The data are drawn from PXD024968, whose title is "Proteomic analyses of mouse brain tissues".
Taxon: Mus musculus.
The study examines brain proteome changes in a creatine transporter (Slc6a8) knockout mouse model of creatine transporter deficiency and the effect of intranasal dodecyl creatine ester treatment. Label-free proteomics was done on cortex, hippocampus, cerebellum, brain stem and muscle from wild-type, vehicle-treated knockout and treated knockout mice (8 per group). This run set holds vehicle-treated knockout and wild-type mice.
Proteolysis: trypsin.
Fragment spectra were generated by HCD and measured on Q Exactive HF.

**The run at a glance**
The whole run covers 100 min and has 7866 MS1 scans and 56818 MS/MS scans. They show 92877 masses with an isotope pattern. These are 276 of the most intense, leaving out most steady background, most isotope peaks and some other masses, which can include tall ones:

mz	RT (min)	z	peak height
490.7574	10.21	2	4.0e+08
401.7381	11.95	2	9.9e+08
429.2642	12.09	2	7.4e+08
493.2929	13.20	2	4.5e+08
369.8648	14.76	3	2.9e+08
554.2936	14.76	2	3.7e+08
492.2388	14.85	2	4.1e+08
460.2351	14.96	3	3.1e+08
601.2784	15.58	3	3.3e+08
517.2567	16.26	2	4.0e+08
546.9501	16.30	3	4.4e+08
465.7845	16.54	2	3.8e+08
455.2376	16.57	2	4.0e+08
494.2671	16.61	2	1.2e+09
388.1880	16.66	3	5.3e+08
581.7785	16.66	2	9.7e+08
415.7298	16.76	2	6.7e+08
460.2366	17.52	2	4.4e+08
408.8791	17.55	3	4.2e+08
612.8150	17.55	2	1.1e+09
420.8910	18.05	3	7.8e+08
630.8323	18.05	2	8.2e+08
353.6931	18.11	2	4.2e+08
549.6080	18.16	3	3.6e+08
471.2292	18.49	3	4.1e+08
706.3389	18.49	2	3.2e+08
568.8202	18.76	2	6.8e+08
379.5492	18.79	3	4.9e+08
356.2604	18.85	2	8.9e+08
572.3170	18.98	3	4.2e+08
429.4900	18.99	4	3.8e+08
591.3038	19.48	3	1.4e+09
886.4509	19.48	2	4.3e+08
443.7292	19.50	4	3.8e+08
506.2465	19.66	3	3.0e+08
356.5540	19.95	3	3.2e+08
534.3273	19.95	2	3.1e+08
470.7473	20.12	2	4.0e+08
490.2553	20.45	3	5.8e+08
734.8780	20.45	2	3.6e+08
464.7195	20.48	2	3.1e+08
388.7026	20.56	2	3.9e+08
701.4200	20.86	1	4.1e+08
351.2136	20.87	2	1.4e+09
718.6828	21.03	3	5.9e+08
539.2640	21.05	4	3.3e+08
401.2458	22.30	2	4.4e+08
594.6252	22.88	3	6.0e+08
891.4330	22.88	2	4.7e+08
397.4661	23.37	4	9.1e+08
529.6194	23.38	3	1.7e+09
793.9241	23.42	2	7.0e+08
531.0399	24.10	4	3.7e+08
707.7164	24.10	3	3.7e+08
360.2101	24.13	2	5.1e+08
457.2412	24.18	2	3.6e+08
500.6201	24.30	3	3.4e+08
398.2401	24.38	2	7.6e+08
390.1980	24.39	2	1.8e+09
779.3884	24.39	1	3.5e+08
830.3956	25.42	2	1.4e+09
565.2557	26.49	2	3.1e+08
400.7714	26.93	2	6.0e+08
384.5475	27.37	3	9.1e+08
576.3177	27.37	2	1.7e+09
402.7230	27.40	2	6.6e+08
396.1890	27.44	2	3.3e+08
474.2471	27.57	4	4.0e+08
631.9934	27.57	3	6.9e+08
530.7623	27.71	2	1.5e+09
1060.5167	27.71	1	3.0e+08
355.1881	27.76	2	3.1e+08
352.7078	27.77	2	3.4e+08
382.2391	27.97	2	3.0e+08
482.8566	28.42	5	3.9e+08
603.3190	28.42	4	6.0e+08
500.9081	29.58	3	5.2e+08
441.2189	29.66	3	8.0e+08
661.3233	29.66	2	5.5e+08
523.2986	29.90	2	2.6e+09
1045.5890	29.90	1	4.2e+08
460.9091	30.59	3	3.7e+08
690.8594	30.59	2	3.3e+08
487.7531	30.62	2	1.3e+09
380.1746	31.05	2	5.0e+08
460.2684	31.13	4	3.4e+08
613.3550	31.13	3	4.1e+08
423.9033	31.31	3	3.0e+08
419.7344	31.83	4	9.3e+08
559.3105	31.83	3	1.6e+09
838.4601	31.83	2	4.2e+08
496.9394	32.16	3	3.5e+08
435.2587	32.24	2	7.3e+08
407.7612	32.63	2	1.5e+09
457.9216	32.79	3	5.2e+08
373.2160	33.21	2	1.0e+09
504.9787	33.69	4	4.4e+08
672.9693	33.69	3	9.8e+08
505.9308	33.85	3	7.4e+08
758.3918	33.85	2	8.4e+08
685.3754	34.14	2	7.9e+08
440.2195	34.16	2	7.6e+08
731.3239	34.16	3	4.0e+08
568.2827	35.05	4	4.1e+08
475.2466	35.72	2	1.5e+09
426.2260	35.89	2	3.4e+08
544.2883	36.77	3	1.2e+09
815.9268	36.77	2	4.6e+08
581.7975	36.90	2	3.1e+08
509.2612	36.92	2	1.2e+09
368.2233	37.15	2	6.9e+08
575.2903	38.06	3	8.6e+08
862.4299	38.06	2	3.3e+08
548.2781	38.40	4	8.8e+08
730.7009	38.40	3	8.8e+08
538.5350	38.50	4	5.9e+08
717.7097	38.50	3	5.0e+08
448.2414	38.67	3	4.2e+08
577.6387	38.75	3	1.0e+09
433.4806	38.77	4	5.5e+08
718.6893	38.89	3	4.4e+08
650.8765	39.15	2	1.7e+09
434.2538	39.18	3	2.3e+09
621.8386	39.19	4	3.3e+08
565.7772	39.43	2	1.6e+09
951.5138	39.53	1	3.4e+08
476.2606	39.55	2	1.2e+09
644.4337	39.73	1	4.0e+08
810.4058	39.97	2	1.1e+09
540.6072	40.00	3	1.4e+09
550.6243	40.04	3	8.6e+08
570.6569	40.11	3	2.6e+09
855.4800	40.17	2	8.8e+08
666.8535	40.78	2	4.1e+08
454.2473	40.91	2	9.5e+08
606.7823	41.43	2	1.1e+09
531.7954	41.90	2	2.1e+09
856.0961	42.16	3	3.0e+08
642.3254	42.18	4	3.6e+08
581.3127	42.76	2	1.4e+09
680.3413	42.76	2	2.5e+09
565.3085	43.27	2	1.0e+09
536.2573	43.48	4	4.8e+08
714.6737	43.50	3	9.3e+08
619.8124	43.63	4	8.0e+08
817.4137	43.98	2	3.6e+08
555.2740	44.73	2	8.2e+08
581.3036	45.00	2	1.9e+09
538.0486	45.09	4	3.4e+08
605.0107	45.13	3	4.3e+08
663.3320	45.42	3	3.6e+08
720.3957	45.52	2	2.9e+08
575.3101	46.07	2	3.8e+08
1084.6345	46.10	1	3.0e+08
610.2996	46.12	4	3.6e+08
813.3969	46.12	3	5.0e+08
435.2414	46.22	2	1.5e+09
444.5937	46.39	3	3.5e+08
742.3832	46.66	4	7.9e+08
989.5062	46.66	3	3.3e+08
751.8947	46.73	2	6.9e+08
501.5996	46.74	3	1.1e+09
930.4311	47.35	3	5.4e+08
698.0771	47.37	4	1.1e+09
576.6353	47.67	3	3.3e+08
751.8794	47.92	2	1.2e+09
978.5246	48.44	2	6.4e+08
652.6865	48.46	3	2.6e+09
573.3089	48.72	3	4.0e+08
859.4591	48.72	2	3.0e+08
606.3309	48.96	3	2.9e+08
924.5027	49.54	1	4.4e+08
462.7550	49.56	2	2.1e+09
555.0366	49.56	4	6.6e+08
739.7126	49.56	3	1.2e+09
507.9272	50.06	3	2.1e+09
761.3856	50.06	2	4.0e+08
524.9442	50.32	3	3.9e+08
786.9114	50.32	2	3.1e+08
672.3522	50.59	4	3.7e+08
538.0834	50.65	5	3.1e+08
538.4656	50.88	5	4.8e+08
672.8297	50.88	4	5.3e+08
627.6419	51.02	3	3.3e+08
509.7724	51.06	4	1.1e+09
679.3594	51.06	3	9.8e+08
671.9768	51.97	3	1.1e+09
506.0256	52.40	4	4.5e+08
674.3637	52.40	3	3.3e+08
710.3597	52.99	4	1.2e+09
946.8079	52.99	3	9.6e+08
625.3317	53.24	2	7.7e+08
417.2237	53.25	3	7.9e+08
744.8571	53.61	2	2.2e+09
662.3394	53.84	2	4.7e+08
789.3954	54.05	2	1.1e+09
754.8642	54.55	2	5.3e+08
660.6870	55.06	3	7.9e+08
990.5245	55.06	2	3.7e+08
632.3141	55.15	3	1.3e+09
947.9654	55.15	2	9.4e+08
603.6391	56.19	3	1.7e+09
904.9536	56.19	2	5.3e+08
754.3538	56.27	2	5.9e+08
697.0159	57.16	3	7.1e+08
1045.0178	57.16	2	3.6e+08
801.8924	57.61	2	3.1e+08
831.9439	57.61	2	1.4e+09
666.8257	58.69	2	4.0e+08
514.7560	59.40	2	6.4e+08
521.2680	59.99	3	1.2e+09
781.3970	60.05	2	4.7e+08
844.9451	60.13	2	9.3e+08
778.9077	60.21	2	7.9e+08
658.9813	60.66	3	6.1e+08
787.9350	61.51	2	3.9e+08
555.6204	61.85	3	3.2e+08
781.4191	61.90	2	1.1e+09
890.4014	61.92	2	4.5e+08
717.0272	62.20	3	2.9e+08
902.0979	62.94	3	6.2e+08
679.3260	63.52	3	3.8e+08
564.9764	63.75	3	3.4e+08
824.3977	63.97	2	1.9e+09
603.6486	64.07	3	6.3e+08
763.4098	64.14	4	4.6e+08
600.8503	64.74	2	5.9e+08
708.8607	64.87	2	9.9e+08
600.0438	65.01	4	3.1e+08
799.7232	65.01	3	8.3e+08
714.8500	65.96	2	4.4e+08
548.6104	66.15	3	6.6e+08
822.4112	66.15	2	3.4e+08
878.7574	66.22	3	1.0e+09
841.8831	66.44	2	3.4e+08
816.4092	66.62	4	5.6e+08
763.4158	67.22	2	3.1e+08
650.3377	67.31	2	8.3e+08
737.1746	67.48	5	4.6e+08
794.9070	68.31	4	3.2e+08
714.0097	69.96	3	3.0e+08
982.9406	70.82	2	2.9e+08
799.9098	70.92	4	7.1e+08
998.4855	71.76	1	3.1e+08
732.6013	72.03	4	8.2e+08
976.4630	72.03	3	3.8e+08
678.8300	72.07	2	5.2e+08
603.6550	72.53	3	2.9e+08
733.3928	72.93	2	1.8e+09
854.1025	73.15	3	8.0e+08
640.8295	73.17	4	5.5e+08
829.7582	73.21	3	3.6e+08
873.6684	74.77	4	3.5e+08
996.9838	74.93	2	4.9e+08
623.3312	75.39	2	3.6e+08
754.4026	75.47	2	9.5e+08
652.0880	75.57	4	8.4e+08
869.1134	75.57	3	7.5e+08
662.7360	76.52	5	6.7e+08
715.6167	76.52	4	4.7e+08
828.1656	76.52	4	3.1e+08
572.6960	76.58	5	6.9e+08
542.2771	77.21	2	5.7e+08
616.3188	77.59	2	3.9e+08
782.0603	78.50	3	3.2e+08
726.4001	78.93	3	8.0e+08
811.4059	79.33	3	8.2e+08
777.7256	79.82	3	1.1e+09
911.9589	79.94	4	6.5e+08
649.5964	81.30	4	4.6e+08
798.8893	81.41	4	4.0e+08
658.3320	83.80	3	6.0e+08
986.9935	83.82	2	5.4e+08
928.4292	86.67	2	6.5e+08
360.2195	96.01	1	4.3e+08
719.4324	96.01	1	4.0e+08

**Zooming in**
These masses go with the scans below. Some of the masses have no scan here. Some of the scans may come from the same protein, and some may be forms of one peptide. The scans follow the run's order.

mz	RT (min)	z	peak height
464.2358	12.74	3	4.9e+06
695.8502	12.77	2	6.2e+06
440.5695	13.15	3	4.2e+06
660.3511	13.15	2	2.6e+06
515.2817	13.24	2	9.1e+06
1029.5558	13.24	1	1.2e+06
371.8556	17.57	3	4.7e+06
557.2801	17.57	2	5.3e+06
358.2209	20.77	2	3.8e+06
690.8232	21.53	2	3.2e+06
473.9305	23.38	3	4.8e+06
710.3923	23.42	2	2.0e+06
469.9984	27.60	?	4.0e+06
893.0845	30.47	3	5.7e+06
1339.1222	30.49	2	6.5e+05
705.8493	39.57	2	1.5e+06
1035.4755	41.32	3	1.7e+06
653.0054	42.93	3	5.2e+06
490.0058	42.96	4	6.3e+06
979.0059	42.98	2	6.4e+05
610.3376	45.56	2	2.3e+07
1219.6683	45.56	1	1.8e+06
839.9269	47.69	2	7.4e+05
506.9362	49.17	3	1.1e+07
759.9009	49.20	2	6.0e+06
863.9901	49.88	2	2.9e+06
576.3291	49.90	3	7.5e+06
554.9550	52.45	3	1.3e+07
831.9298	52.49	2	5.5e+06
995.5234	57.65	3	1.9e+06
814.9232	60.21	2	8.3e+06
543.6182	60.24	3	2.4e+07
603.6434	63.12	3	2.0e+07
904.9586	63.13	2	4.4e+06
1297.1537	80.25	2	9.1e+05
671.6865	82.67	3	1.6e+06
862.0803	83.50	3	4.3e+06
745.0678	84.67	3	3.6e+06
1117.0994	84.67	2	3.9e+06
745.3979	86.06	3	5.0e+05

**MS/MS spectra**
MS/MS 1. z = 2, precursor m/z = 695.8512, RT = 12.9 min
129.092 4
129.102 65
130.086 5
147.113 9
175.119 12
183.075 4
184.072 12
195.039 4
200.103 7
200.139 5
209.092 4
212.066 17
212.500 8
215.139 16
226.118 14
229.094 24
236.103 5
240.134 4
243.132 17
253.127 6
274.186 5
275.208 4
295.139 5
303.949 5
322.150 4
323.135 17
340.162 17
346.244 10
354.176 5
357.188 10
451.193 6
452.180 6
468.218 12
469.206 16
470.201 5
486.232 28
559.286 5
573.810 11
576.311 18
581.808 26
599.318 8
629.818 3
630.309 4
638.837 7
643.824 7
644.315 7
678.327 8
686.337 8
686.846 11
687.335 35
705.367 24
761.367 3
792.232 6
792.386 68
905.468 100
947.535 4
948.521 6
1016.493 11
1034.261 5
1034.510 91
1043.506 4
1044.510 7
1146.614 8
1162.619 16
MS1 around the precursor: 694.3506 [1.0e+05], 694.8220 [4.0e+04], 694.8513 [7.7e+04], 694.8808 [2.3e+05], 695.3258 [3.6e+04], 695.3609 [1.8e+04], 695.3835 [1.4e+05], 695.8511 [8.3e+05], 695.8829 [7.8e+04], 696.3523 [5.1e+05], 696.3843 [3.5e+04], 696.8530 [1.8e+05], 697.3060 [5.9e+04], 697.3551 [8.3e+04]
Fragment annotation: 905.468 = y8; 1034.510 = y9; 792.386 = y7; 687.335 = precursor-NH3 2+; 486.232 = b4; 581.808 = y10 2+; 229.094 = b2; 576.311 = y5; 340.162 = b3-NH3; 243.132 = internal-EL; 212.066 = b2-NH3; 215.139 = internal-EL-CO; 1162.619 = y10; 469.206 = b4-NH3; 175.119 = y1; 468.218 = b4-H2O; 1016.493 = y9-H2O; 686.846 = precursor-H2O 2+; 357.188 = b3; 599.318 = b5; 638.837 = y11 2+; 559.286 = y5-NH3; 274.186 = y2; 630.309 = y11-NH3 2+; 629.818 = y11-H2O 2+
Assignment: NNKELSESNTVR (0.99)

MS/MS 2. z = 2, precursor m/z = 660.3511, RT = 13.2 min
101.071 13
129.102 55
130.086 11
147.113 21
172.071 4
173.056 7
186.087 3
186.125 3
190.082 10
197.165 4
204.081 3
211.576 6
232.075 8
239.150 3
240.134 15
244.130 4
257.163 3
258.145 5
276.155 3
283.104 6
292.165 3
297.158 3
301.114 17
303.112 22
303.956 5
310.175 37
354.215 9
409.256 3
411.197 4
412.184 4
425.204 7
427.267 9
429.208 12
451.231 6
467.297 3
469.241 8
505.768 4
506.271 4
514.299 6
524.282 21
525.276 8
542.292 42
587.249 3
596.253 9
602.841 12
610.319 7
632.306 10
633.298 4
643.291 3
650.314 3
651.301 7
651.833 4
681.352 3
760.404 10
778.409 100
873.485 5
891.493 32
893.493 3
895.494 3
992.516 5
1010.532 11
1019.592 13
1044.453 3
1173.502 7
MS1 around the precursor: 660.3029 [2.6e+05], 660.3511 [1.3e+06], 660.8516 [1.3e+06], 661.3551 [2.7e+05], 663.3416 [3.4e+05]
Fragment annotation: 778.409 = y7; 129.102 = y1-H2O; 542.292 = b5; 310.175 = y2; 891.493 = y8; 147.113 = y1; 524.282 = b5-H2O; 301.114 = b3; 1019.592 = y9; 101.071 = immonium Q; 429.208 = b4; 602.841 = y11 2+; 1010.532 = b10; 130.086 = y1-NH3; 632.306 = internal-PAGKDY; 760.404 = y7-H2O; 427.267 = internal-GQKL; 354.215 = internal-PAGK; 469.241 = internal-PAGKD; 425.204 = y3; 610.319 = y5; 173.056 = b2; 283.104 = b3-H2O; 514.299 = a5; 992.516 = b10-H2O; 873.485 = y8-H2O; 411.197 = b4-H2O; 412.184 = b4-NH3; 506.271 = b10 2+ M+1; 651.833 = precursor-NH3 2+; 244.130 = internal-KD; 505.768 = b10 2+; 681.352 = y6; 895.494 = b9; 186.087 = internal-GQ; 186.125 = internal-GK; 257.163 = internal-QK; 467.297 = internal-QKLP; 292.165 = y2-H2O
Assignment: DGQKLPAGKDYK (0.99)

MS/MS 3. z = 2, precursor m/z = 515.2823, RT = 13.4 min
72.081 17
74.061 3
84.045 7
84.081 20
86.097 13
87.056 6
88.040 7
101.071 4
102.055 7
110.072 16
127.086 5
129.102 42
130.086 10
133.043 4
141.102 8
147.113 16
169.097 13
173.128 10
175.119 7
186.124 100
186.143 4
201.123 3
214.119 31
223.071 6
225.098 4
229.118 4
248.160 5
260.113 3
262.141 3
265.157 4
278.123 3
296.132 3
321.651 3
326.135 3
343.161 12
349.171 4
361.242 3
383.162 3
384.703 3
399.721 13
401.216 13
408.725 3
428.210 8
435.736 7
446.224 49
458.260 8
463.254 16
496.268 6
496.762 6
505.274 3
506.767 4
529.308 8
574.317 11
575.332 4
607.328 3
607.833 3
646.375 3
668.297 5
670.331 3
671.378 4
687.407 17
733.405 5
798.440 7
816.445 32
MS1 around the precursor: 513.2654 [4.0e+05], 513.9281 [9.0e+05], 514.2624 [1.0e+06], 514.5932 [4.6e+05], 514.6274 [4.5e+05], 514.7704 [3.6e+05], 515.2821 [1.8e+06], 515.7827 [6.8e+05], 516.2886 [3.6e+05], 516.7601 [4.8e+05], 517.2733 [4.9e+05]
Fragment annotation: 186.124 = a2; 446.224 = y4; 129.102 = y1-H2O; 816.445 = y7; 214.119 = b2; 84.081 = immonium K-NH3; 72.081 = immonium V; 687.407 = y6; 147.113 = y1; 399.721 = y7-H2O 2+; 86.097 = immonium L/I; 343.161 = b3; 574.317 = y5; 130.086 = y1-NH3; 458.260 = y8 2+; 428.210 = y4-H2O; 798.440 = y7-H2O; 88.040 = immonium D; 102.055 = immonium E; 84.045 = immonium E-H2O; 87.056 = a1; 229.118 = internal-VE; 506.767 = precursor-NH3 2+; 349.171 = y3; 201.123 = internal-VE-CO; 408.725 = y7 2+; 262.141 = y2; 326.135 = b3-NH3
Assignment: NVEIKPSDK (0.99)

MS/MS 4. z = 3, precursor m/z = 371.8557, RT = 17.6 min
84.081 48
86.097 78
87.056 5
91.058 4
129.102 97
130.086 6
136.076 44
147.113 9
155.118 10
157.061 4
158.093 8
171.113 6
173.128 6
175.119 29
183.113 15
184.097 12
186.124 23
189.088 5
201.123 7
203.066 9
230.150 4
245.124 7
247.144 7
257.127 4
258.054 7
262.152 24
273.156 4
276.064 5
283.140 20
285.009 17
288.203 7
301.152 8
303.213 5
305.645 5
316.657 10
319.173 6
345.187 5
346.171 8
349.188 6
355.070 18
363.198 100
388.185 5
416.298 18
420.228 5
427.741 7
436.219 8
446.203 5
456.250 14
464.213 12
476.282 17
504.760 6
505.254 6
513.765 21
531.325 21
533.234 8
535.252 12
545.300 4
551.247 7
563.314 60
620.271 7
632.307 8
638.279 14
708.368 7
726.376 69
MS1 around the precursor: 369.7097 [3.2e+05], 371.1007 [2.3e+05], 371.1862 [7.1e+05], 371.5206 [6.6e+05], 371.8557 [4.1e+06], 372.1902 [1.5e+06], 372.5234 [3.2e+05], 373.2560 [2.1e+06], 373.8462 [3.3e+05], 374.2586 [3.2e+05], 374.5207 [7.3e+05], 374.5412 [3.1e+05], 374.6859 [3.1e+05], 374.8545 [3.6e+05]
Fragment annotation: 363.198 = y3; 86.097 = immonium L/I; 726.376 = y6; 563.314 = y5; 84.081 = immonium K-NH3; 136.076 = immonium Y; 175.119 = y1; 262.152 = y2; 186.124 = internal-GK; 513.765 = y9 2+; 476.282 = y4; 183.113 = internal-SI-H2O; 456.250 = y8 2+; 638.279 = b6; 464.213 = internal-N[+0.9840]GKY; 203.066 = b2; 436.219 = internal-GKYS; 158.093 = y1-NH3; 346.171 = y3-NH3; 301.152 = internal-N[+0.9840]GK; 533.234 = b5-H2O; 708.368 = y6-H2O; 245.124 = y2-NH3; 427.741 = y7 2+; 551.247 = b5; 620.271 = b6-H2O; 201.123 = internal-SI; 504.760 = y9-H2O 2+; 349.188 = internal-GKY; 505.254 = y9-NH3 2+; 173.128 = internal-SI-CO; 345.187 = y3-H2O; 388.185 = b4; 189.088 = internal-TS; 273.156 = y5-H2O 2+; 545.300 = y5-H2O
Assignment: SN[+0.9840]GKYSITSR (0.99)

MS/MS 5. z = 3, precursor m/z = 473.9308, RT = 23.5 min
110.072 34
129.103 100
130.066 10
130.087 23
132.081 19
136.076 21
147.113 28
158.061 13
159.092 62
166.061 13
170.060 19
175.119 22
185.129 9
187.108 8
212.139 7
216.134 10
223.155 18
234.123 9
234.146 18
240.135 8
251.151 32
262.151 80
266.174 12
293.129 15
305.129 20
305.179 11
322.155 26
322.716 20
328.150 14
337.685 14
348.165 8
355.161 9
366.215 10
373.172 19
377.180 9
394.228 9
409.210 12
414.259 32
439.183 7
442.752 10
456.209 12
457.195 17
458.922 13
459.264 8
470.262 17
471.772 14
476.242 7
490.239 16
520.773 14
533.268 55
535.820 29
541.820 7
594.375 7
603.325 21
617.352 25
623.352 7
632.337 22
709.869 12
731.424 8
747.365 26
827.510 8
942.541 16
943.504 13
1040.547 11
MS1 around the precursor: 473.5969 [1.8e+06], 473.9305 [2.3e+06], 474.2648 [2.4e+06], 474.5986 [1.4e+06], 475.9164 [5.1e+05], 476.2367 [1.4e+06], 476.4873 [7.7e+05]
Fragment annotation: 129.103 = y1-H2O; 159.092 = immonium W; 414.259 = y8 2+; 535.820 = y10 2+; 147.113 = y1; 322.155 = a2; 617.352 = y11 2+; 130.087 = y1-NH3; 136.076 = immonium Y; 234.146 = y2; 942.541 = y9; 471.772 = y9 2+; 305.179 = y3; 216.134 = y2-H2O; 827.510 = y8
Assignment: WYKDGRPLVASK (0.99)

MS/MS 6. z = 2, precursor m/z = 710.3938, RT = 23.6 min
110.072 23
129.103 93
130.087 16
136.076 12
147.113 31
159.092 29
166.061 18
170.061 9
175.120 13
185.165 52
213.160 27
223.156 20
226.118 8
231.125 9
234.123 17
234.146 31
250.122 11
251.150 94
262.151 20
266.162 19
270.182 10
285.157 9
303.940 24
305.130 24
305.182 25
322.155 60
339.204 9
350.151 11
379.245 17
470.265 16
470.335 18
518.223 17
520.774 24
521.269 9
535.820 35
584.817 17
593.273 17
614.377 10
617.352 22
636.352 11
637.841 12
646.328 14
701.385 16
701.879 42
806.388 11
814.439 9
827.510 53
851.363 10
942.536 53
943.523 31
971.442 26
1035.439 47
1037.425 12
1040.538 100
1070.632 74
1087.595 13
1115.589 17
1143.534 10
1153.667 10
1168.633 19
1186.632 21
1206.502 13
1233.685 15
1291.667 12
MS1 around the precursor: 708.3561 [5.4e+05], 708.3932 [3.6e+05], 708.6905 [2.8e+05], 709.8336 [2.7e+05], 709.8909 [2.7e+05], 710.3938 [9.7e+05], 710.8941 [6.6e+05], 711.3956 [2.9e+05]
Same neutral mass as scan 5, in a different charge state and at about the same time. Recurring here: scan 5's y1, y2, y3, y8, y9, y10 2+ and y11 2+.
Fragment annotation: 129.103 = y1-H2O; 1070.632 = y10; 322.155 = a2; 827.510 = y8; 942.536 = y9; 185.165 = internal-LV-CO; 701.879 = precursor-NH3 2+; 535.820 = y10 2+; 147.113 = y1; 234.146 = y2; 159.092 = immonium W; 213.160 = internal-LV; 305.182 = y3; 617.352 = y11 2+; 1186.632 = b10; 1168.633 = b10-H2O; 593.273 = b4; 584.817 = b10-H2O 2+; 701.385 = precursor-H2O 2+; 130.087 = y1-NH3; 1233.685 = y11; 136.076 = immonium Y; 806.388 = b6; 350.151 = b2
Assignment: WYKDGRPLVASK (0.99)

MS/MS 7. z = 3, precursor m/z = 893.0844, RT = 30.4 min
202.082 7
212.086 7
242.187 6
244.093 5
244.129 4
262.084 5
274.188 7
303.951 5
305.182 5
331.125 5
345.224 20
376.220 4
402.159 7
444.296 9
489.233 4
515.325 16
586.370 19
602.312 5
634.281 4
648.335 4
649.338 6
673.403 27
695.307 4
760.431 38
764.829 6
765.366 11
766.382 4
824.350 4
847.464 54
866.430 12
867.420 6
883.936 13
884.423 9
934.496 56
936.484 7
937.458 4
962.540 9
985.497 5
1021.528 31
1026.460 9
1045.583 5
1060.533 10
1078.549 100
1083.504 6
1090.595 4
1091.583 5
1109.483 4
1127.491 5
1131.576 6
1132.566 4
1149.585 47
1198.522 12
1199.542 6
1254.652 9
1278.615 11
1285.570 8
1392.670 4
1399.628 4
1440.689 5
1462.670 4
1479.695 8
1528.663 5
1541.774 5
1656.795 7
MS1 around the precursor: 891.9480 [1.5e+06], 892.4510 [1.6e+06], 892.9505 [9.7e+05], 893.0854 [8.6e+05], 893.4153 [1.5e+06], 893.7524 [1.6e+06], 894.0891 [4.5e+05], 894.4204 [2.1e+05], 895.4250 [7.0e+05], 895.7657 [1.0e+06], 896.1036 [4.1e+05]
Fragment annotation: 1078.549 = y12; 934.496 = y10; 847.464 = y9; 1149.585 = y13; 760.431 = y8; 1021.528 = y11; 673.403 = y7; 345.224 = y3; 586.370 = y6; 515.325 = y5; 1198.522 = b11; 866.430 = b8; 765.366 = b7; 1278.615 = y14; 1060.533 = y12-H2O; 444.296 = y4; 1026.460 = b9; 1479.695 = y16; 1285.570 = b12; 402.159 = internal-ASNE; 274.188 = y2; 202.082 = internal-SN; 1131.576 = y13-H2O; 764.829 = b14 2+; 242.187 = b2; 331.125 = internal-SNE; 602.312 = b6; 262.084 = internal-TC[+57.0215]; 1528.663 = b14; 244.093 = internal-NE; 1127.491 = b10; 244.129 = internal-KD; 1399.628 = b13; 1462.670 = y16-NH3; 1392.670 = y15; 1132.566 = y13-NH3; 634.281 = b12-H2O 2+; 1109.483 = b10-H2O
Assignment: LKDSGTYTC[+57.0215]TASNEAGSSSSSAAVAVR (0.99)

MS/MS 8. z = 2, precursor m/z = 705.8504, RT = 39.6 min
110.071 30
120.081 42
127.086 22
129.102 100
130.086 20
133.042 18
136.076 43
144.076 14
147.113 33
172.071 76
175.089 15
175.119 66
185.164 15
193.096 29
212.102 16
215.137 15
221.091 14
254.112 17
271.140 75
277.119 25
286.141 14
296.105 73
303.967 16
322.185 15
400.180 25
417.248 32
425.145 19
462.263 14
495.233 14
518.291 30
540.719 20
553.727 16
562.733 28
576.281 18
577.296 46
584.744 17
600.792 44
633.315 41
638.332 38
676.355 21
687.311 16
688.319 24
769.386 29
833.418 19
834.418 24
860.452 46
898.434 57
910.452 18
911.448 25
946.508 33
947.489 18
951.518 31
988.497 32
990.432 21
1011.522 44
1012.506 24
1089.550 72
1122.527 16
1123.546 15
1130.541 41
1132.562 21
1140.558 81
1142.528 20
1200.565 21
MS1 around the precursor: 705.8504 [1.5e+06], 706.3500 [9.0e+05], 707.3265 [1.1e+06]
Fragment annotation: 129.102 = y1-H2O; 1140.558 = y9; 172.071 = b2; 271.140 = b3; 898.434 = y7; 1011.522 = y8; 120.081 = immonium F; 147.113 = y1; 769.386 = y6; 400.180 = b4; 130.086 = y1-NH3; 254.112 = b3-NH3; 144.076 = a2; 286.141 = internal-GVE
Assignment: NGVEIEMSEKFK (0.99)

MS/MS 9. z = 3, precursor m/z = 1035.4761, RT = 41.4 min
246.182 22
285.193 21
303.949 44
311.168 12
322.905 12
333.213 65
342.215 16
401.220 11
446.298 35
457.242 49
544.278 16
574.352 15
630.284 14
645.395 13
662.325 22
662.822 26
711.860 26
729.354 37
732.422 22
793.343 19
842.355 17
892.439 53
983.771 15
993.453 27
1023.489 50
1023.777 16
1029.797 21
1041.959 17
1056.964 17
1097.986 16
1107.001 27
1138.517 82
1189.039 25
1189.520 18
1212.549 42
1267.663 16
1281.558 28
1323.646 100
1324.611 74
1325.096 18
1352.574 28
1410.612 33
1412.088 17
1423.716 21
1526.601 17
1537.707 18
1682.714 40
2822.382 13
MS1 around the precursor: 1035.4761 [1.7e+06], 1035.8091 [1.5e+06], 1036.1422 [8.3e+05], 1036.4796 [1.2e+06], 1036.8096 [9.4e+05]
Fragment annotation: 1323.646 = y12; 1138.517 = y10; 1324.611 = y24 2+; 333.213 = y3; 892.439 = y8; 1023.489 = y9; 457.242 = b5; 1682.714 = b16; 729.354 = b8; 446.298 = y4; 1410.612 = y26 2+; 1281.558 = b12; 1352.574 = b13; 993.453 = b10; 1107.001 = b21 2+; 711.860 = y13 2+; 662.822 = y12 2+ M+1; 732.422 = y7; 246.182 = y2; 662.325 = y12 2+; 1029.797 = precursor-NH3 3+; 285.193 = b3; 1537.707 = y14; 1097.986 = b21-H2O 2+; 342.215 = b4; 544.278 = b6; 574.352 = y5; 645.395 = y6
Assignment: VGKGDSGQYTC[+57.0215]QATNDVGKDMC[+57.0215]SAQLSVK (0.99)

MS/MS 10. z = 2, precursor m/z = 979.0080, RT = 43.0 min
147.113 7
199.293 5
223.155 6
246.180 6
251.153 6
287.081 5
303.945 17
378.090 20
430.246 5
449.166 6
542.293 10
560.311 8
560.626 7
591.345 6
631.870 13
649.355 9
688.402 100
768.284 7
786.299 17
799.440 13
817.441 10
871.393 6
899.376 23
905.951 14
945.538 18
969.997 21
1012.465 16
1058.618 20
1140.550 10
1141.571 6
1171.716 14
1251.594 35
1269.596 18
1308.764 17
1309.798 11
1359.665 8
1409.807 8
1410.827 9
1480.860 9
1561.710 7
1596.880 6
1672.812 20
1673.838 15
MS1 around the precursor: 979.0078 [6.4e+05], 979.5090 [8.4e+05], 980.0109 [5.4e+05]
Fragment annotation: 688.402 = y6; 1251.594 = b11-H2O; 899.376 = b8; 969.997 = precursor-H2O 2+; 378.090 = b3; 1058.618 = y9; 1269.596 = b11; 945.538 = y8; 786.299 = b7; 1308.764 = y11; 1012.465 = b9; 905.951 = b16 2+; 1171.716 = y10; 799.440 = y7-H2O; 817.441 = y7; 542.293 = internal-PPTFV; 1140.550 = b10; 1480.860 = y13; 1409.807 = y12; 147.113 = y1; 768.284 = b7-H2O; 871.393 = a8; 246.180 = y2; 591.345 = y5
Assignment: C[+57.0215]GC[+57.0215]VATHLLKEPPTFVK (0.99)

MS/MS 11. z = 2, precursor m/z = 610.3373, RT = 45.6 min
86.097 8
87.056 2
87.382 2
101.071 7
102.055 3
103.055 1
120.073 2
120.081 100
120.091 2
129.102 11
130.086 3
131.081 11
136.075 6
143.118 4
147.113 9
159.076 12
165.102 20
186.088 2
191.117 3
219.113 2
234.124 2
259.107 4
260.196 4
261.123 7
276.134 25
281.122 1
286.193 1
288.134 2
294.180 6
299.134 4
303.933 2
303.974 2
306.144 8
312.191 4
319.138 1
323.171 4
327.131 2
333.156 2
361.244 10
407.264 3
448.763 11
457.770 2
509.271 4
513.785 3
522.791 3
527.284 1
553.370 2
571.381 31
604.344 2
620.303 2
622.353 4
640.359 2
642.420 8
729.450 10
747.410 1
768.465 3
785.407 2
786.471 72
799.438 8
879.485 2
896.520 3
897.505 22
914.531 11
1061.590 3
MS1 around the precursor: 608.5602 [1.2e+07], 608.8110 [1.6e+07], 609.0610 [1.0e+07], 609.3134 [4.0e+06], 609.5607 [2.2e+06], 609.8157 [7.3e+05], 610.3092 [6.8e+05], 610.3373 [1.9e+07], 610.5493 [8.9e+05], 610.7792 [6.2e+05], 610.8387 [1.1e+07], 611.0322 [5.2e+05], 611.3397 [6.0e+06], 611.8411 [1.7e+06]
Fragment annotation: 120.081 = immonium F; 786.471 = y8; 571.381 = y5; 276.134 = internal-FQ; 897.505 = y9-NH3; 159.076 = b2; 914.531 = y9; 129.102 = y1-H2O; 448.763 = y9-H2O 2+; 131.081 = a2; 361.244 = y3; 729.450 = y7; 147.113 = y1; 642.420 = y6; 306.144 = b3; 86.097 = immonium L/I; 101.071 = immonium Q; 294.180 = internal-PLT-H2O; 312.191 = internal-PLT; 260.196 = y2; 130.086 = y1-NH3; 768.465 = y8-H2O; 191.117 = internal-AF-CO; 522.791 = y10-NH3 2+; 1061.590 = y10; 896.520 = y9-H2O; 553.370 = y5-H2O; 186.088 = internal-QG; 219.113 = internal-AF; 333.156 = internal-FQG; 457.770 = y9 2+; 288.134 = b3-H2O
Assignment: SAFQGSAPLTIK (0.99)

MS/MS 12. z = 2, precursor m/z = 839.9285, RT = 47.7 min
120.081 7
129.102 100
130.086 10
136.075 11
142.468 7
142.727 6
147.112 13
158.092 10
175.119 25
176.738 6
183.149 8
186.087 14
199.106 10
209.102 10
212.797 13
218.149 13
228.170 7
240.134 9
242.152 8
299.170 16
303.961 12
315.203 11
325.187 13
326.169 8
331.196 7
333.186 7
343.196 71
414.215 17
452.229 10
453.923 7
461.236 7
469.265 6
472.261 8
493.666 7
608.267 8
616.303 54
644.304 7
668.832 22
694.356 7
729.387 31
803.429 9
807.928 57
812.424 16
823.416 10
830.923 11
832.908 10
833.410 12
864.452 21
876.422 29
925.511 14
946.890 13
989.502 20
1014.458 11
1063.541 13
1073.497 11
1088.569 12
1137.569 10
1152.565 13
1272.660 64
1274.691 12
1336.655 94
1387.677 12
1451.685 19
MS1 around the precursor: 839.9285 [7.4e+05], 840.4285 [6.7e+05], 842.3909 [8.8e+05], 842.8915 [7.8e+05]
Fragment annotation: 1336.655 = y12; 343.196 = b3; 1272.660 = y12-CH4SO; 807.928 = precursor-CH4SO 2+; 616.303 = y6; 729.387 = y7; 876.422 = y8; 175.119 = y1; 668.832 = y12 2+; 989.502 = y9; 1451.685 = y13; 812.424 = y8-CH4SO; 925.511 = y9-CH4SO; 1063.541 = b9; 325.187 = b3-H2O; 1152.565 = y10; 1088.569 = y10-CH4SO; 1387.677 = y13-CH4SO; 830.923 = precursor-H2O 2+; 136.075 = immonium Y; 315.203 = a3; 158.092 = y1-NH3; 803.429 = b7; 326.169 = b3-NH3; 461.236 = internal-PSYL; 228.170 = b2; 333.186 = y3
Assignment: KVDPSYLM[+15.9949]LPGESAR (0.99)

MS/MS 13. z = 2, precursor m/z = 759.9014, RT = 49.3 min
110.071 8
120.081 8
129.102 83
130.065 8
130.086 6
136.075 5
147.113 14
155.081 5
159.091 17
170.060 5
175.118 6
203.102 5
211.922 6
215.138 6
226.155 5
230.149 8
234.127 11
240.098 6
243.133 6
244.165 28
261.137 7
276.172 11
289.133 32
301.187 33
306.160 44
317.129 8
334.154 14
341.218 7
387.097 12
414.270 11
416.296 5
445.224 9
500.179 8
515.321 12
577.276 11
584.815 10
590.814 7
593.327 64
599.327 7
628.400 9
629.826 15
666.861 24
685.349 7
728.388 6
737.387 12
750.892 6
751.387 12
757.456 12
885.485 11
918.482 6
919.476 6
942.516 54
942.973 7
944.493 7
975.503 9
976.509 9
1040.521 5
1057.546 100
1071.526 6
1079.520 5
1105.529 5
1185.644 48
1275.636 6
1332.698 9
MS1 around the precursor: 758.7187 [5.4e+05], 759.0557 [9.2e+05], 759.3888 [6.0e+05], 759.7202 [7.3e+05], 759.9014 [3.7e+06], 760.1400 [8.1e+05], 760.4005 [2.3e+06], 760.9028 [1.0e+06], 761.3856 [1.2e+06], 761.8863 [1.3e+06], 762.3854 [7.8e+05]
Fragment annotation: 1057.546 = y10; 129.102 = y1-H2O; 593.327 = y11 2+; 942.516 = y9; 1185.644 = y11; 306.160 = a2; 301.187 = y3; 244.165 = y2; 666.861 = y12 2+; 159.091 = immonium W; 147.113 = y1; 334.154 = b2; 515.321 = y5; 751.387 = precursor-NH3 2+; 414.270 = y4; 276.172 = internal-FK; 577.276 = b4; 584.815 = y11-NH3 2+; 628.400 = y6; 445.224 = b3-NH3; 1332.698 = y12; 120.081 = immonium F; 130.086 = y1-NH3; 243.133 = internal-EL; 750.892 = precursor-H2O 2+; 1275.636 = b11; 215.138 = internal-LT; 226.155 = y2-H2O; 155.081 = internal-GP; 1105.529 = b9; 1040.521 = y10-NH3
Assignment: WFKDGQELTLGPK (0.99)

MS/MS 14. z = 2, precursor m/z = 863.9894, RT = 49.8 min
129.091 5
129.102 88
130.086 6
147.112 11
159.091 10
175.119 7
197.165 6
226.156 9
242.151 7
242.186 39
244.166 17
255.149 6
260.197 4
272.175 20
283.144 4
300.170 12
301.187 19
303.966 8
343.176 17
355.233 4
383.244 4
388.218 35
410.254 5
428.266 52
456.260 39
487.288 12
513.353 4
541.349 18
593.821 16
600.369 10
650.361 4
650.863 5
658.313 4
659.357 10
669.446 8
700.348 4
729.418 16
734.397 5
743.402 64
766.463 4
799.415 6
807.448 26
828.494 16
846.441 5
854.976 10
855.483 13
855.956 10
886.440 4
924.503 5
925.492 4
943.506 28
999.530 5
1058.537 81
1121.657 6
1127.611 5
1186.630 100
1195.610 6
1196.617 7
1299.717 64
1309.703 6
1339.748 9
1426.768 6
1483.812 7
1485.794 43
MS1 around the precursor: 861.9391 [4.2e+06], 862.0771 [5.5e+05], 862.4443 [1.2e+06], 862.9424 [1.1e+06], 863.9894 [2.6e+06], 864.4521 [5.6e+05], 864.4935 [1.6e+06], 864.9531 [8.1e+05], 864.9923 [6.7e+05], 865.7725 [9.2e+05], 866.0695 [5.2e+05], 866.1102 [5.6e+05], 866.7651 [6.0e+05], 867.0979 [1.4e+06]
Fragment annotation: 1186.630 = y11; 129.102 = y1-H2O; 1058.537 = y10; 743.402 = y13 2+; 1299.717 = y12; 428.266 = b3; 1485.794 = y13; 242.186 = b2; 388.218 = y4; 943.506 = y9; 807.448 = y14 2+; 272.175 = internal-WL-CO; 301.187 = y3; 541.349 = b4; 244.166 = y2; 593.821 = y11 2+; 729.418 = y7; 828.494 = y8; 855.483 = precursor-NH3 2+; 487.288 = y5; 300.170 = internal-WL; 147.112 = y1; 854.976 = precursor-H2O 2+; 159.091 = immonium W; 600.369 = y6; 1339.748 = b11; 226.156 = y2-H2O; 669.446 = b5; 1483.812 = b13; 130.086 = y1-NH3; 410.254 = b3-H2O; 734.397 = y13-H2O 2+; 1127.611 = b9; 650.863 = y12 2+ M+1; 650.361 = y12 2+; 925.492 = y9-H2O; 513.353 = a4; 766.463 = b6-H2O
Assignment: IKWLKDDVELVSGPK (0.99)

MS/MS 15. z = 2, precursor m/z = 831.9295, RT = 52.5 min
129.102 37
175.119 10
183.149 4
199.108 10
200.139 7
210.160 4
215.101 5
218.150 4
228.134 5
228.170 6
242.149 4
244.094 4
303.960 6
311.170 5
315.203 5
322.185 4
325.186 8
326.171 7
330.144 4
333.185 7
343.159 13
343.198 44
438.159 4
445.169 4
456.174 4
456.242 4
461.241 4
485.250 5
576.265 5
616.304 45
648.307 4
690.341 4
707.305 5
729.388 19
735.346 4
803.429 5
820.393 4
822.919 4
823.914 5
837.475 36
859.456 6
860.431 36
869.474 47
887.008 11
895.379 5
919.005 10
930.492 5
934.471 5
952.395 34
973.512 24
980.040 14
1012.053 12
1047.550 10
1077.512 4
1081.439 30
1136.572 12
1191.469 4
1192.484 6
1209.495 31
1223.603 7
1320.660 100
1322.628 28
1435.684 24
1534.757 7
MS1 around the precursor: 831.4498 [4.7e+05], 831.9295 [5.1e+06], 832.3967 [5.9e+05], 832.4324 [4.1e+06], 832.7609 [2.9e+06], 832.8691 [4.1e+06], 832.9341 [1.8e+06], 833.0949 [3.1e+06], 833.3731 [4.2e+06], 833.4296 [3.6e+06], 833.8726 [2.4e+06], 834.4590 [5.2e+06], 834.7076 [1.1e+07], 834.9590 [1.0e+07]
Against scan 12, the neutral mass is about 16.00 Da lighter. Shared peaks include scan 12's b2, b3, b7, y1, y3, y6 and y7. Moved by the same mass: that scan's b9 to 1047.550, y8 to 860.431, y9 to 973.512, y10 to 1136.572, y12 to 1320.660.
Fragment annotation: 1320.660 = y12; 616.304 = y6; 343.198 = b3; 860.431 = y8; 973.512 = y9; 1435.684 = y13; 729.388 = y7; 1136.572 = y10; 1047.550 = b9; 175.119 = y1; 325.186 = b3-H2O; 1534.757 = y14; 333.185 = y3; 1223.603 = y11; 326.171 = b3-NH3; 228.170 = b2; 215.101 = internal-VD; 803.429 = b7; 315.203 = a3; 934.471 = b8; 690.341 = b6; 822.919 = precursor-H2O 2+; 210.160 = b2-H2O; 461.241 = internal-PSYL
Assignment: KVDPSYLMLPGESAR (0.99)

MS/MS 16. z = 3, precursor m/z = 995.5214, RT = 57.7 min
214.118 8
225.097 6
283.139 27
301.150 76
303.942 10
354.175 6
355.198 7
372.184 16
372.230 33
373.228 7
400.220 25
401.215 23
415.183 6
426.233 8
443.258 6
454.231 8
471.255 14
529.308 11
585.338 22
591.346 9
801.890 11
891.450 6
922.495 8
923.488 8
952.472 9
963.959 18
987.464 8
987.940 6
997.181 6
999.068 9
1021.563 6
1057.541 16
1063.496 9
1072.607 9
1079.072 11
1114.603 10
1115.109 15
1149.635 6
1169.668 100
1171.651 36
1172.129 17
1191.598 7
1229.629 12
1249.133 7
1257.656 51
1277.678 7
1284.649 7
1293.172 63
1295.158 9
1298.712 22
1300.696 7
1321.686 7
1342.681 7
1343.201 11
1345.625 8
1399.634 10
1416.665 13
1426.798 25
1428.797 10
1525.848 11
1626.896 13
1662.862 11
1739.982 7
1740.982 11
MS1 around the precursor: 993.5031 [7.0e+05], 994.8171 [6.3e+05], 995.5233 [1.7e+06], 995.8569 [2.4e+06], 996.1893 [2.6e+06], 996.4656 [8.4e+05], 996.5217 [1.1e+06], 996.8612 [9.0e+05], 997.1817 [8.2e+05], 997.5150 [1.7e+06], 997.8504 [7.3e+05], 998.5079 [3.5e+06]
Fragment annotation: 1169.668 = y10; 301.150 = b3; 1293.172 = y24 2+; 1257.656 = y23 2+; 1171.651 = y21 2+; 283.139 = b3-H2O; 400.220 = b4; 1426.798 = y12; 401.215 = y3; 1298.712 = y11; 585.338 = y10 2+; 372.184 = internal-SNVA; 1115.109 = y20 2+ M+1; 471.255 = b5; 1626.896 = y14; 1079.072 = y19 2+; 1525.848 = y13; 1740.982 = y15 M+1; 529.308 = y4; 1114.603 = y20 2+; 1072.607 = y9; 999.068 = y18 2+; 454.231 = b5-NH3; 214.118 = internal-NV; 1342.681 = y25 2+; 1739.982 = y15; 355.198 = internal-KEP; 1249.133 = y23-NH3 2+; 1284.649 = y24-NH3 2+; 443.258 = a5
Assignment: VSNVAGDNAC[+57.0215]SGILTVKEPPSFLVKPER (0.99)

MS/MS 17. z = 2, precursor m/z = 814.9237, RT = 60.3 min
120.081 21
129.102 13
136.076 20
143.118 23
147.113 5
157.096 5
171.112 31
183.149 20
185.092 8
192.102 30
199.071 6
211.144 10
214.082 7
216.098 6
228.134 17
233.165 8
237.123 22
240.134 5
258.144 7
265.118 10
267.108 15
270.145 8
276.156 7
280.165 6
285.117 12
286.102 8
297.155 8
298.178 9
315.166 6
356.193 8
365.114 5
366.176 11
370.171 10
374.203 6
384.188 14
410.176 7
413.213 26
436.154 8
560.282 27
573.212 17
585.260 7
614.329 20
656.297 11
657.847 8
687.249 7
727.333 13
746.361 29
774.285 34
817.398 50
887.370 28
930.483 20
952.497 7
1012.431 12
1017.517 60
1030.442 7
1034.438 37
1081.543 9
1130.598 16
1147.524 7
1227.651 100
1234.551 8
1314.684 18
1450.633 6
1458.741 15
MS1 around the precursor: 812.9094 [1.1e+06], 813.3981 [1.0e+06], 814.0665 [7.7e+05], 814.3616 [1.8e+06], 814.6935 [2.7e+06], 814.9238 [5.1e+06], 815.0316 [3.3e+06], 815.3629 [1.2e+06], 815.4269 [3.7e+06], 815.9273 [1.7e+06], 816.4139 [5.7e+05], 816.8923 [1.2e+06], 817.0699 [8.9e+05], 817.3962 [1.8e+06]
Fragment annotation: 1227.651 = y10; 1017.517 = y8; 817.398 = y6; 171.112 = b2; 746.361 = y5; 560.282 = y4; 413.213 = y3; 143.118 = a2; 120.081 = immonium F; 614.329 = y10 2+; 930.483 = y7; 183.149 = internal-PI-CO; 1314.684 = y11; 228.134 = b3; 1130.598 = y9; 267.108 = internal-HE; 1458.741 = y13; 384.188 = b5-H2O; 129.102 = y1-H2O; 211.144 = internal-PI; 298.178 = internal-SPI; 297.155 = b4-H2O; 185.092 = internal-SP; 657.847 = y11 2+; 258.144 = y2-H2O; 276.156 = y2; 216.098 = internal-AGS; 315.166 = b4; 280.165 = internal-SPI-H2O; 147.113 = y1; 157.096 = internal-SP-CO
Assignment: VAGSSPISIAWFHEK (0.99)

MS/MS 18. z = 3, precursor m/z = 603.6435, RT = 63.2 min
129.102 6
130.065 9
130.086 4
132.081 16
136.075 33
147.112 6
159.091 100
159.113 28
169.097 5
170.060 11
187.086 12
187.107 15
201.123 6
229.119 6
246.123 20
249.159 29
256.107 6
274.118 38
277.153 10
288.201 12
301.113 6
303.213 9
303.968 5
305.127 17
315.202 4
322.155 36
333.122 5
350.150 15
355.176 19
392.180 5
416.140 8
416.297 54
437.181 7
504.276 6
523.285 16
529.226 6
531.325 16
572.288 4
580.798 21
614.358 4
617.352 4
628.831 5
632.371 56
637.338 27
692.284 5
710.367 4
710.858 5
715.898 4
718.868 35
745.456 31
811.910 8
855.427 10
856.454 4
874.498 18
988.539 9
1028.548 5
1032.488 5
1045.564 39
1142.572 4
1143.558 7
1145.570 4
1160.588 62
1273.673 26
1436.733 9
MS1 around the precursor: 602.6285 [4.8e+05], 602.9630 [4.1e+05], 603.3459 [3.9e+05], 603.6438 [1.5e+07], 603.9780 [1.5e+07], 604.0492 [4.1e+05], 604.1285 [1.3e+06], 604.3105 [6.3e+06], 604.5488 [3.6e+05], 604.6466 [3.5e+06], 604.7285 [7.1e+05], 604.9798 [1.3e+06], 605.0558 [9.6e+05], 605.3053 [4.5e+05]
Fragment annotation: 159.091 = immonium W; 1160.588 = y10; 632.371 = y5; 416.297 = y3; 1045.564 = y9; 274.118 = internal-SW; 322.155 = internal-WY-CO; 718.868 = y12 2+; 136.075 = immonium Y; 745.456 = y6; 249.159 = internal-YL-CO; 159.113 = a2; 637.338 = y11 2+; 1273.673 = y11; 580.798 = y10 2+; 246.123 = internal-SW-CO; 355.176 = b3-H2O; 874.498 = y7; 523.285 = y9 2+; 531.325 = y4; 187.107 = b2; 350.150 = internal-WY; 855.427 = y14 2+; 277.153 = internal-YL; 1436.733 = y12; 303.213 = y2; 988.539 = y8; 416.140 = internal-DGNE; 811.910 = y13 2+; 437.181 = internal-SWY; 1143.558 = y10-NH3; 147.112 = y1; 129.102 = y1-H2O; 201.123 = internal-LD-CO; 301.113 = internal-GNE; 229.119 = internal-LD; 256.107 = internal-SW-H2O; 392.180 = internal-YLD; 628.831 = y11-NH3 2+; 169.097 = b2-H2O; 614.358 = y5-H2O; 130.086 = y1-NH3; 1142.572 = y10-H2O; 572.288 = y10-NH3 2+
Assignment: VSWYLDGNEITDLRK (0.99)

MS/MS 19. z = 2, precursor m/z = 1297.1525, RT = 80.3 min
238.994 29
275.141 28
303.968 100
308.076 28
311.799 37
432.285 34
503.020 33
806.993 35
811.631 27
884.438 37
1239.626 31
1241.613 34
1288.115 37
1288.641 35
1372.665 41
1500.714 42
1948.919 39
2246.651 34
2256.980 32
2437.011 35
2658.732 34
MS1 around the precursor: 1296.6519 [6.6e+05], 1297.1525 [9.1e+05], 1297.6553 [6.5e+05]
Fragment annotation: 1500.714 = b13; 1948.919 = b17; 884.438 = b8; 1288.641 = precursor-NH3 2+; 432.285 = y4; 1241.613 = b11; 1239.626 = y22 2+
Assignment: DGVLLRDDEN[+0.9840]LQMSFVDNVATLK (0.45)

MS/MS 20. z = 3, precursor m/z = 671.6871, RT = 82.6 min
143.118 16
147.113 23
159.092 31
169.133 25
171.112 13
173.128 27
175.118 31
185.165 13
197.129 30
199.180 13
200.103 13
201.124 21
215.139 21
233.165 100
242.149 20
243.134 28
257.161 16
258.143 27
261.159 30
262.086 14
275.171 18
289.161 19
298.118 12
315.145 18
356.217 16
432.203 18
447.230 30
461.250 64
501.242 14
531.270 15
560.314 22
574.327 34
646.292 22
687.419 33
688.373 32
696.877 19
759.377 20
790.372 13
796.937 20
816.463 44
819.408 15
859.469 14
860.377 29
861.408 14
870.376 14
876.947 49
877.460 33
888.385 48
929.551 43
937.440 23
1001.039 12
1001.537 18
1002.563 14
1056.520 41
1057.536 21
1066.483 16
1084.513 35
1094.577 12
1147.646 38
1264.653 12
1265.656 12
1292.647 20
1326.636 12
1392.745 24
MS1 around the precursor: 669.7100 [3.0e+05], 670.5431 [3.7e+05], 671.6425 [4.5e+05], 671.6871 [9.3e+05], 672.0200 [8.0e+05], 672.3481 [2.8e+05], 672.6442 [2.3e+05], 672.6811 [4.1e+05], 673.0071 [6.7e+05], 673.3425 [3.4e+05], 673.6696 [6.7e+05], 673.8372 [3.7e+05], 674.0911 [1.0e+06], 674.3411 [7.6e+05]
Fragment annotation: nothing assigned
Assignment: no peptide assigned

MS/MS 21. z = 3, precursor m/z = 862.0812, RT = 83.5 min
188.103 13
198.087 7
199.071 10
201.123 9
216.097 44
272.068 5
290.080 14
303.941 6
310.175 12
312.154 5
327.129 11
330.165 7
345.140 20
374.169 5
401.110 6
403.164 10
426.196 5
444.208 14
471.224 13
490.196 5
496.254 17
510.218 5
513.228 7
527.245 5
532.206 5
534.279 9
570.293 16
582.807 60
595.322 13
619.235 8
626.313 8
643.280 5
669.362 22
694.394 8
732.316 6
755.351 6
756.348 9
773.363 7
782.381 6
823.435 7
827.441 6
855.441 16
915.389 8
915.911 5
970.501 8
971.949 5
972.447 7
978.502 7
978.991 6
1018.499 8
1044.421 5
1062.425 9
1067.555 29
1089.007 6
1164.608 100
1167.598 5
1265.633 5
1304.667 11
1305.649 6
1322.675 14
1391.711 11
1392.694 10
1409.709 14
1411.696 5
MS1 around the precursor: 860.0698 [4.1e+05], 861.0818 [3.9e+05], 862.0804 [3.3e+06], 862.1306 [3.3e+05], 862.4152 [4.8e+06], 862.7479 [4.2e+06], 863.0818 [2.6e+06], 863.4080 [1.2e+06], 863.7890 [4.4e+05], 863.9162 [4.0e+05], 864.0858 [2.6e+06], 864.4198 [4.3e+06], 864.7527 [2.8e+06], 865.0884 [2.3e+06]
Fragment annotation: 1164.608 = y9; 582.807 = y9 2+; 216.097 = b2; 1067.555 = y8; 669.362 = internal-PPFEVV; 345.140 = b3; 496.254 = y3; 570.293 = internal-PPFEV; 290.080 = internal-EC[+57.0215]; 1409.709 = y12; 1322.675 = y11; 444.208 = b4; 188.103 = a2; 471.224 = internal-PPFE; 595.322 = y4; 310.175 = y2; 327.129 = b3-H2O; 1304.667 = y11-H2O; 403.164 = internal-LEC[+57.0215]; 199.071 = b2-NH3; 534.279 = y8 2+; 201.123 = internal-SL; 970.501 = y7; 1018.499 = y17-H2O 2+; 915.389 = b8-H2O; 626.313 = b6-H2O; 694.394 = y5; 330.165 = internal-TEV; 513.228 = b5-H2O; 773.363 = b7; 823.435 = y6; 198.087 = b2-H2O; 1305.649 = y11-NH3; 755.351 = b7-H2O; 1044.421 = b9-H2O; 426.196 = b4-H2O; 312.154 = internal-TEV-H2O; 374.169 = internal-PFE; 490.196 = internal-SLEC[+57.0215]; 272.068 = internal-EC[+57.0215]-H2O; 532.206 = internal-LEC[+57.0215]E
Assignment: NTEVSLEC[+57.0215]ELSGTPPFEVVWYK (0.99)

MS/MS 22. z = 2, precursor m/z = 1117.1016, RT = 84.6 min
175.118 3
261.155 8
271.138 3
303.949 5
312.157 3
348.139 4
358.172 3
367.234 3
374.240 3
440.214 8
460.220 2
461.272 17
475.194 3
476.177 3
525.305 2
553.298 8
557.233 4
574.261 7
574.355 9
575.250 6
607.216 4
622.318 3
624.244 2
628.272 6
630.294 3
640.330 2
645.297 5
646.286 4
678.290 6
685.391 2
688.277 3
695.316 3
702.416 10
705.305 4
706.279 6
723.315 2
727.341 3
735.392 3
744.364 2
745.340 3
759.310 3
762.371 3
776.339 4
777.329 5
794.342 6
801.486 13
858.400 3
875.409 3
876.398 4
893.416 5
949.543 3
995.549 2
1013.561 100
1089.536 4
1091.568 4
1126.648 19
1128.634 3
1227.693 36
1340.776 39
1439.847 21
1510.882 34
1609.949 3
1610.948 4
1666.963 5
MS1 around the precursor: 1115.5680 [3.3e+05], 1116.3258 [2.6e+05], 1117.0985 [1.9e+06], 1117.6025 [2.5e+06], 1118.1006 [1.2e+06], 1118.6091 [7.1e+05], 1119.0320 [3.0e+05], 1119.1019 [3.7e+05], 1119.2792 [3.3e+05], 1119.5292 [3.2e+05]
Fragment annotation: 1013.561 = y10; 1340.776 = y13; 1227.693 = y12; 1510.882 = y15; 1439.847 = y14; 1126.648 = y11; 461.272 = y5; 801.486 = y8; 702.416 = y7; 574.355 = y6; 553.298 = internal-PDVQI; 440.214 = internal-PDVQ; 261.155 = y3; 794.342 = b8; 706.279 = b7-NH3; 1666.963 = y17; 777.329 = b8-NH3; 893.416 = b9; 1089.536 = b11-H2O; 607.216 = b6-NH3; 776.339 = b8-H2O; 876.398 = b9-NH3; 705.305 = b7-H2O; 1610.948 = y16 M+1; 348.139 = b3-H2O; 695.316 = a7; 875.409 = b9-H2O; 374.240 = y4; 312.157 = internal-PDV; 1609.949 = y16; 271.138 = internal-NGV; 358.172 = internal-SNGV; 640.330 = internal-PDVQIS; 723.315 = b7; 624.244 = b6; 685.391 = y7-NH3; 995.549 = y10-H2O
Assignment: MSFSNGVAVLTIPDVQISLGGK (0.99)

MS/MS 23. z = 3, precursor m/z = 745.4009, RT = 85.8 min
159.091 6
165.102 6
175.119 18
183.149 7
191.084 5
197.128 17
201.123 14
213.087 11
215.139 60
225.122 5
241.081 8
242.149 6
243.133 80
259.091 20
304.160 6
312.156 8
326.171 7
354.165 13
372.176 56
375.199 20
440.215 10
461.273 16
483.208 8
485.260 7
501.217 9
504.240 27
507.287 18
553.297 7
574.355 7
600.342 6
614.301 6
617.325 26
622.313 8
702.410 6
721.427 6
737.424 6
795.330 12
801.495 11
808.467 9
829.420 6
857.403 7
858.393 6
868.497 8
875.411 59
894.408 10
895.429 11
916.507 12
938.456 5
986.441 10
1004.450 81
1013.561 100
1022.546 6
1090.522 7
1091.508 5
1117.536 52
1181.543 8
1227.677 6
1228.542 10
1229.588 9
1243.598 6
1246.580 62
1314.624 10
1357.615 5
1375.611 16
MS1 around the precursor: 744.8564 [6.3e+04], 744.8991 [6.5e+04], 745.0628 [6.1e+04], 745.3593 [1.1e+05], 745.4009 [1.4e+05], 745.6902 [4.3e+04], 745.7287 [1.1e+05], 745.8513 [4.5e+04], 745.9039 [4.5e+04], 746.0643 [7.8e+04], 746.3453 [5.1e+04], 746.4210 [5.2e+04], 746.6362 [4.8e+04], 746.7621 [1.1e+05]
Compared with scan 22, the neutral mass is about 0.99 Da heavier. The peaks in common include that scan's y5, y6, y7, y8, y10 and y12. Moved by the same mass: scan 22's b8 to 795.330, b9 to 894.408.
Fragment annotation: 1013.561 = y10; 507.287 = y10 2+; 461.273 = y5; 795.330 = b8; 916.507 = y9; 801.495 = y8; 894.408 = b9; 574.355 = y6; 1090.522 = b11-H2O; 702.410 = y7; 1227.677 = y12; 1091.508 = b11-NH3; 191.084 = a2
Assignment: MSFSN[+0.9840]GVAVLTIPDVQISLGGK (0.80)

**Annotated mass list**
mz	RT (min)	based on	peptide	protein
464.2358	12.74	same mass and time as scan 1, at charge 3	NNKELSESNTVR	Ttn
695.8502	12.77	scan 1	NNKELSESNTVR	Ttn
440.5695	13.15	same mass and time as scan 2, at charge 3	DGQKLPAGKDYK	Ttn
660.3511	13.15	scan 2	DGQKLPAGKDYK	Ttn
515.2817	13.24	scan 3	NVEIKPSDK	Ttn
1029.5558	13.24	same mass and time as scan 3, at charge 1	NVEIKPSDK	Ttn
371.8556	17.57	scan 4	SN[+0.9840]GKYSITSR	Ttn
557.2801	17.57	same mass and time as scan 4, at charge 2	SN[+0.9840]GKYSITSR	Ttn
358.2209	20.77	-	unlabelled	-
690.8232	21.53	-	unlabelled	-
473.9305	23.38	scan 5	WYKDGRPLVASK	Ttn
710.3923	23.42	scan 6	WYKDGRPLVASK	Ttn
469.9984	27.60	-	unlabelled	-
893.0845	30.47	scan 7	LKDSGTYTC[+57.0215]TASNEAGSSSSSAAVAVR	Ttn
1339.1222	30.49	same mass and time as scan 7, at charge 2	LKDSGTYTC[+57.0215]TASNEAGSSSSSAAVAVR	Ttn
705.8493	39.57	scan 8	NGVEIEMSEKFK	Ttn
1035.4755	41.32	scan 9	VGKGDSGQYTC[+57.0215]QATNDVGKDMC[+57.0215]SAQLSVK	Ttn
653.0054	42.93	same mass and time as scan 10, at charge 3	C[+57.0215]GC[+57.0215]VATHLLKEPPTFVK	Ttn
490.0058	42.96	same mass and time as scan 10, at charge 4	C[+57.0215]GC[+57.0215]VATHLLKEPPTFVK	Ttn
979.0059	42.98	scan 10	C[+57.0215]GC[+57.0215]VATHLLKEPPTFVK	Ttn
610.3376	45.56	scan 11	SAFQGSAPLTIK	Ttn
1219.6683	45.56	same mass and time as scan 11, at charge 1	SAFQGSAPLTIK	Ttn
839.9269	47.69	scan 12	KVDPSYLM[+15.9949]LPGESAR	Ttn
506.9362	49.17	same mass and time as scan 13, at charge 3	WFKDGQELTLGPK	Ttn
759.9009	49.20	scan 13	WFKDGQELTLGPK	Ttn
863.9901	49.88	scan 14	IKWLKDDVELVSGPK	Ttn
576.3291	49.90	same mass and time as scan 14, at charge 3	IKWLKDDVELVSGPK	Ttn
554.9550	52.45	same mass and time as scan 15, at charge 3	KVDPSYLMLPGESAR	Ttn
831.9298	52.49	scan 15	KVDPSYLMLPGESAR	Ttn
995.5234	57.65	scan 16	VSNVAGDNAC[+57.0215]SGILTVKEPPSFLVKPER	Ttn
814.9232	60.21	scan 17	VAGSSPISIAWFHEK	Ttn
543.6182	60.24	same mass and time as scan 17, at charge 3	VAGSSPISIAWFHEK	Ttn
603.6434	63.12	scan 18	VSWYLDGNEITDLRK	Ttn
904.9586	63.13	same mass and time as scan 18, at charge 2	VSWYLDGNEITDLRK	Ttn
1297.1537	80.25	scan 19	DGVLLRDDEN[+0.9840]LQMSFVDNVATLK (only a guess)	Ttn, if the peptide is right
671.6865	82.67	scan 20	unlabelled	-
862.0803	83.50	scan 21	NTEVSLEC[+57.0215]ELSGTPPFEVVWYK	Ttn
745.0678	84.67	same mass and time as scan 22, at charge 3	MSFSNGVAVLTIPDVQISLGGK	Ttn
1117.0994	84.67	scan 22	MSFSNGVAVLTIPDVQISLGGK	Ttn
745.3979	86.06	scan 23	MSFSN[+0.9840]GVAVLTIPDVQISLGGK (uncertain)	Ttn, if the peptide is right

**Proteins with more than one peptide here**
- Scans 1, 2, 3, 4, 5, 6, 7, 8, 9, 10, 11, 12, 13, 14, 15, 16, 17, 18, 21 and 22: 18 peptides of Titin (Ttn, A2ASS6). These scans cover residues 2314-2323, 2837-2845, 2923-2934, 4568-4579, 4596-4622, 4630-4644, 4662-4673, 4800-4816, 4860-4881, 4938-4949, 5115-5126, 5500-5512, 5781-5795, 6199-6226, 6249-6263, 6419-6440, 6711-6725 and 7221-7249 of its 35213 residues. Scans 19 and 23 may belong here too.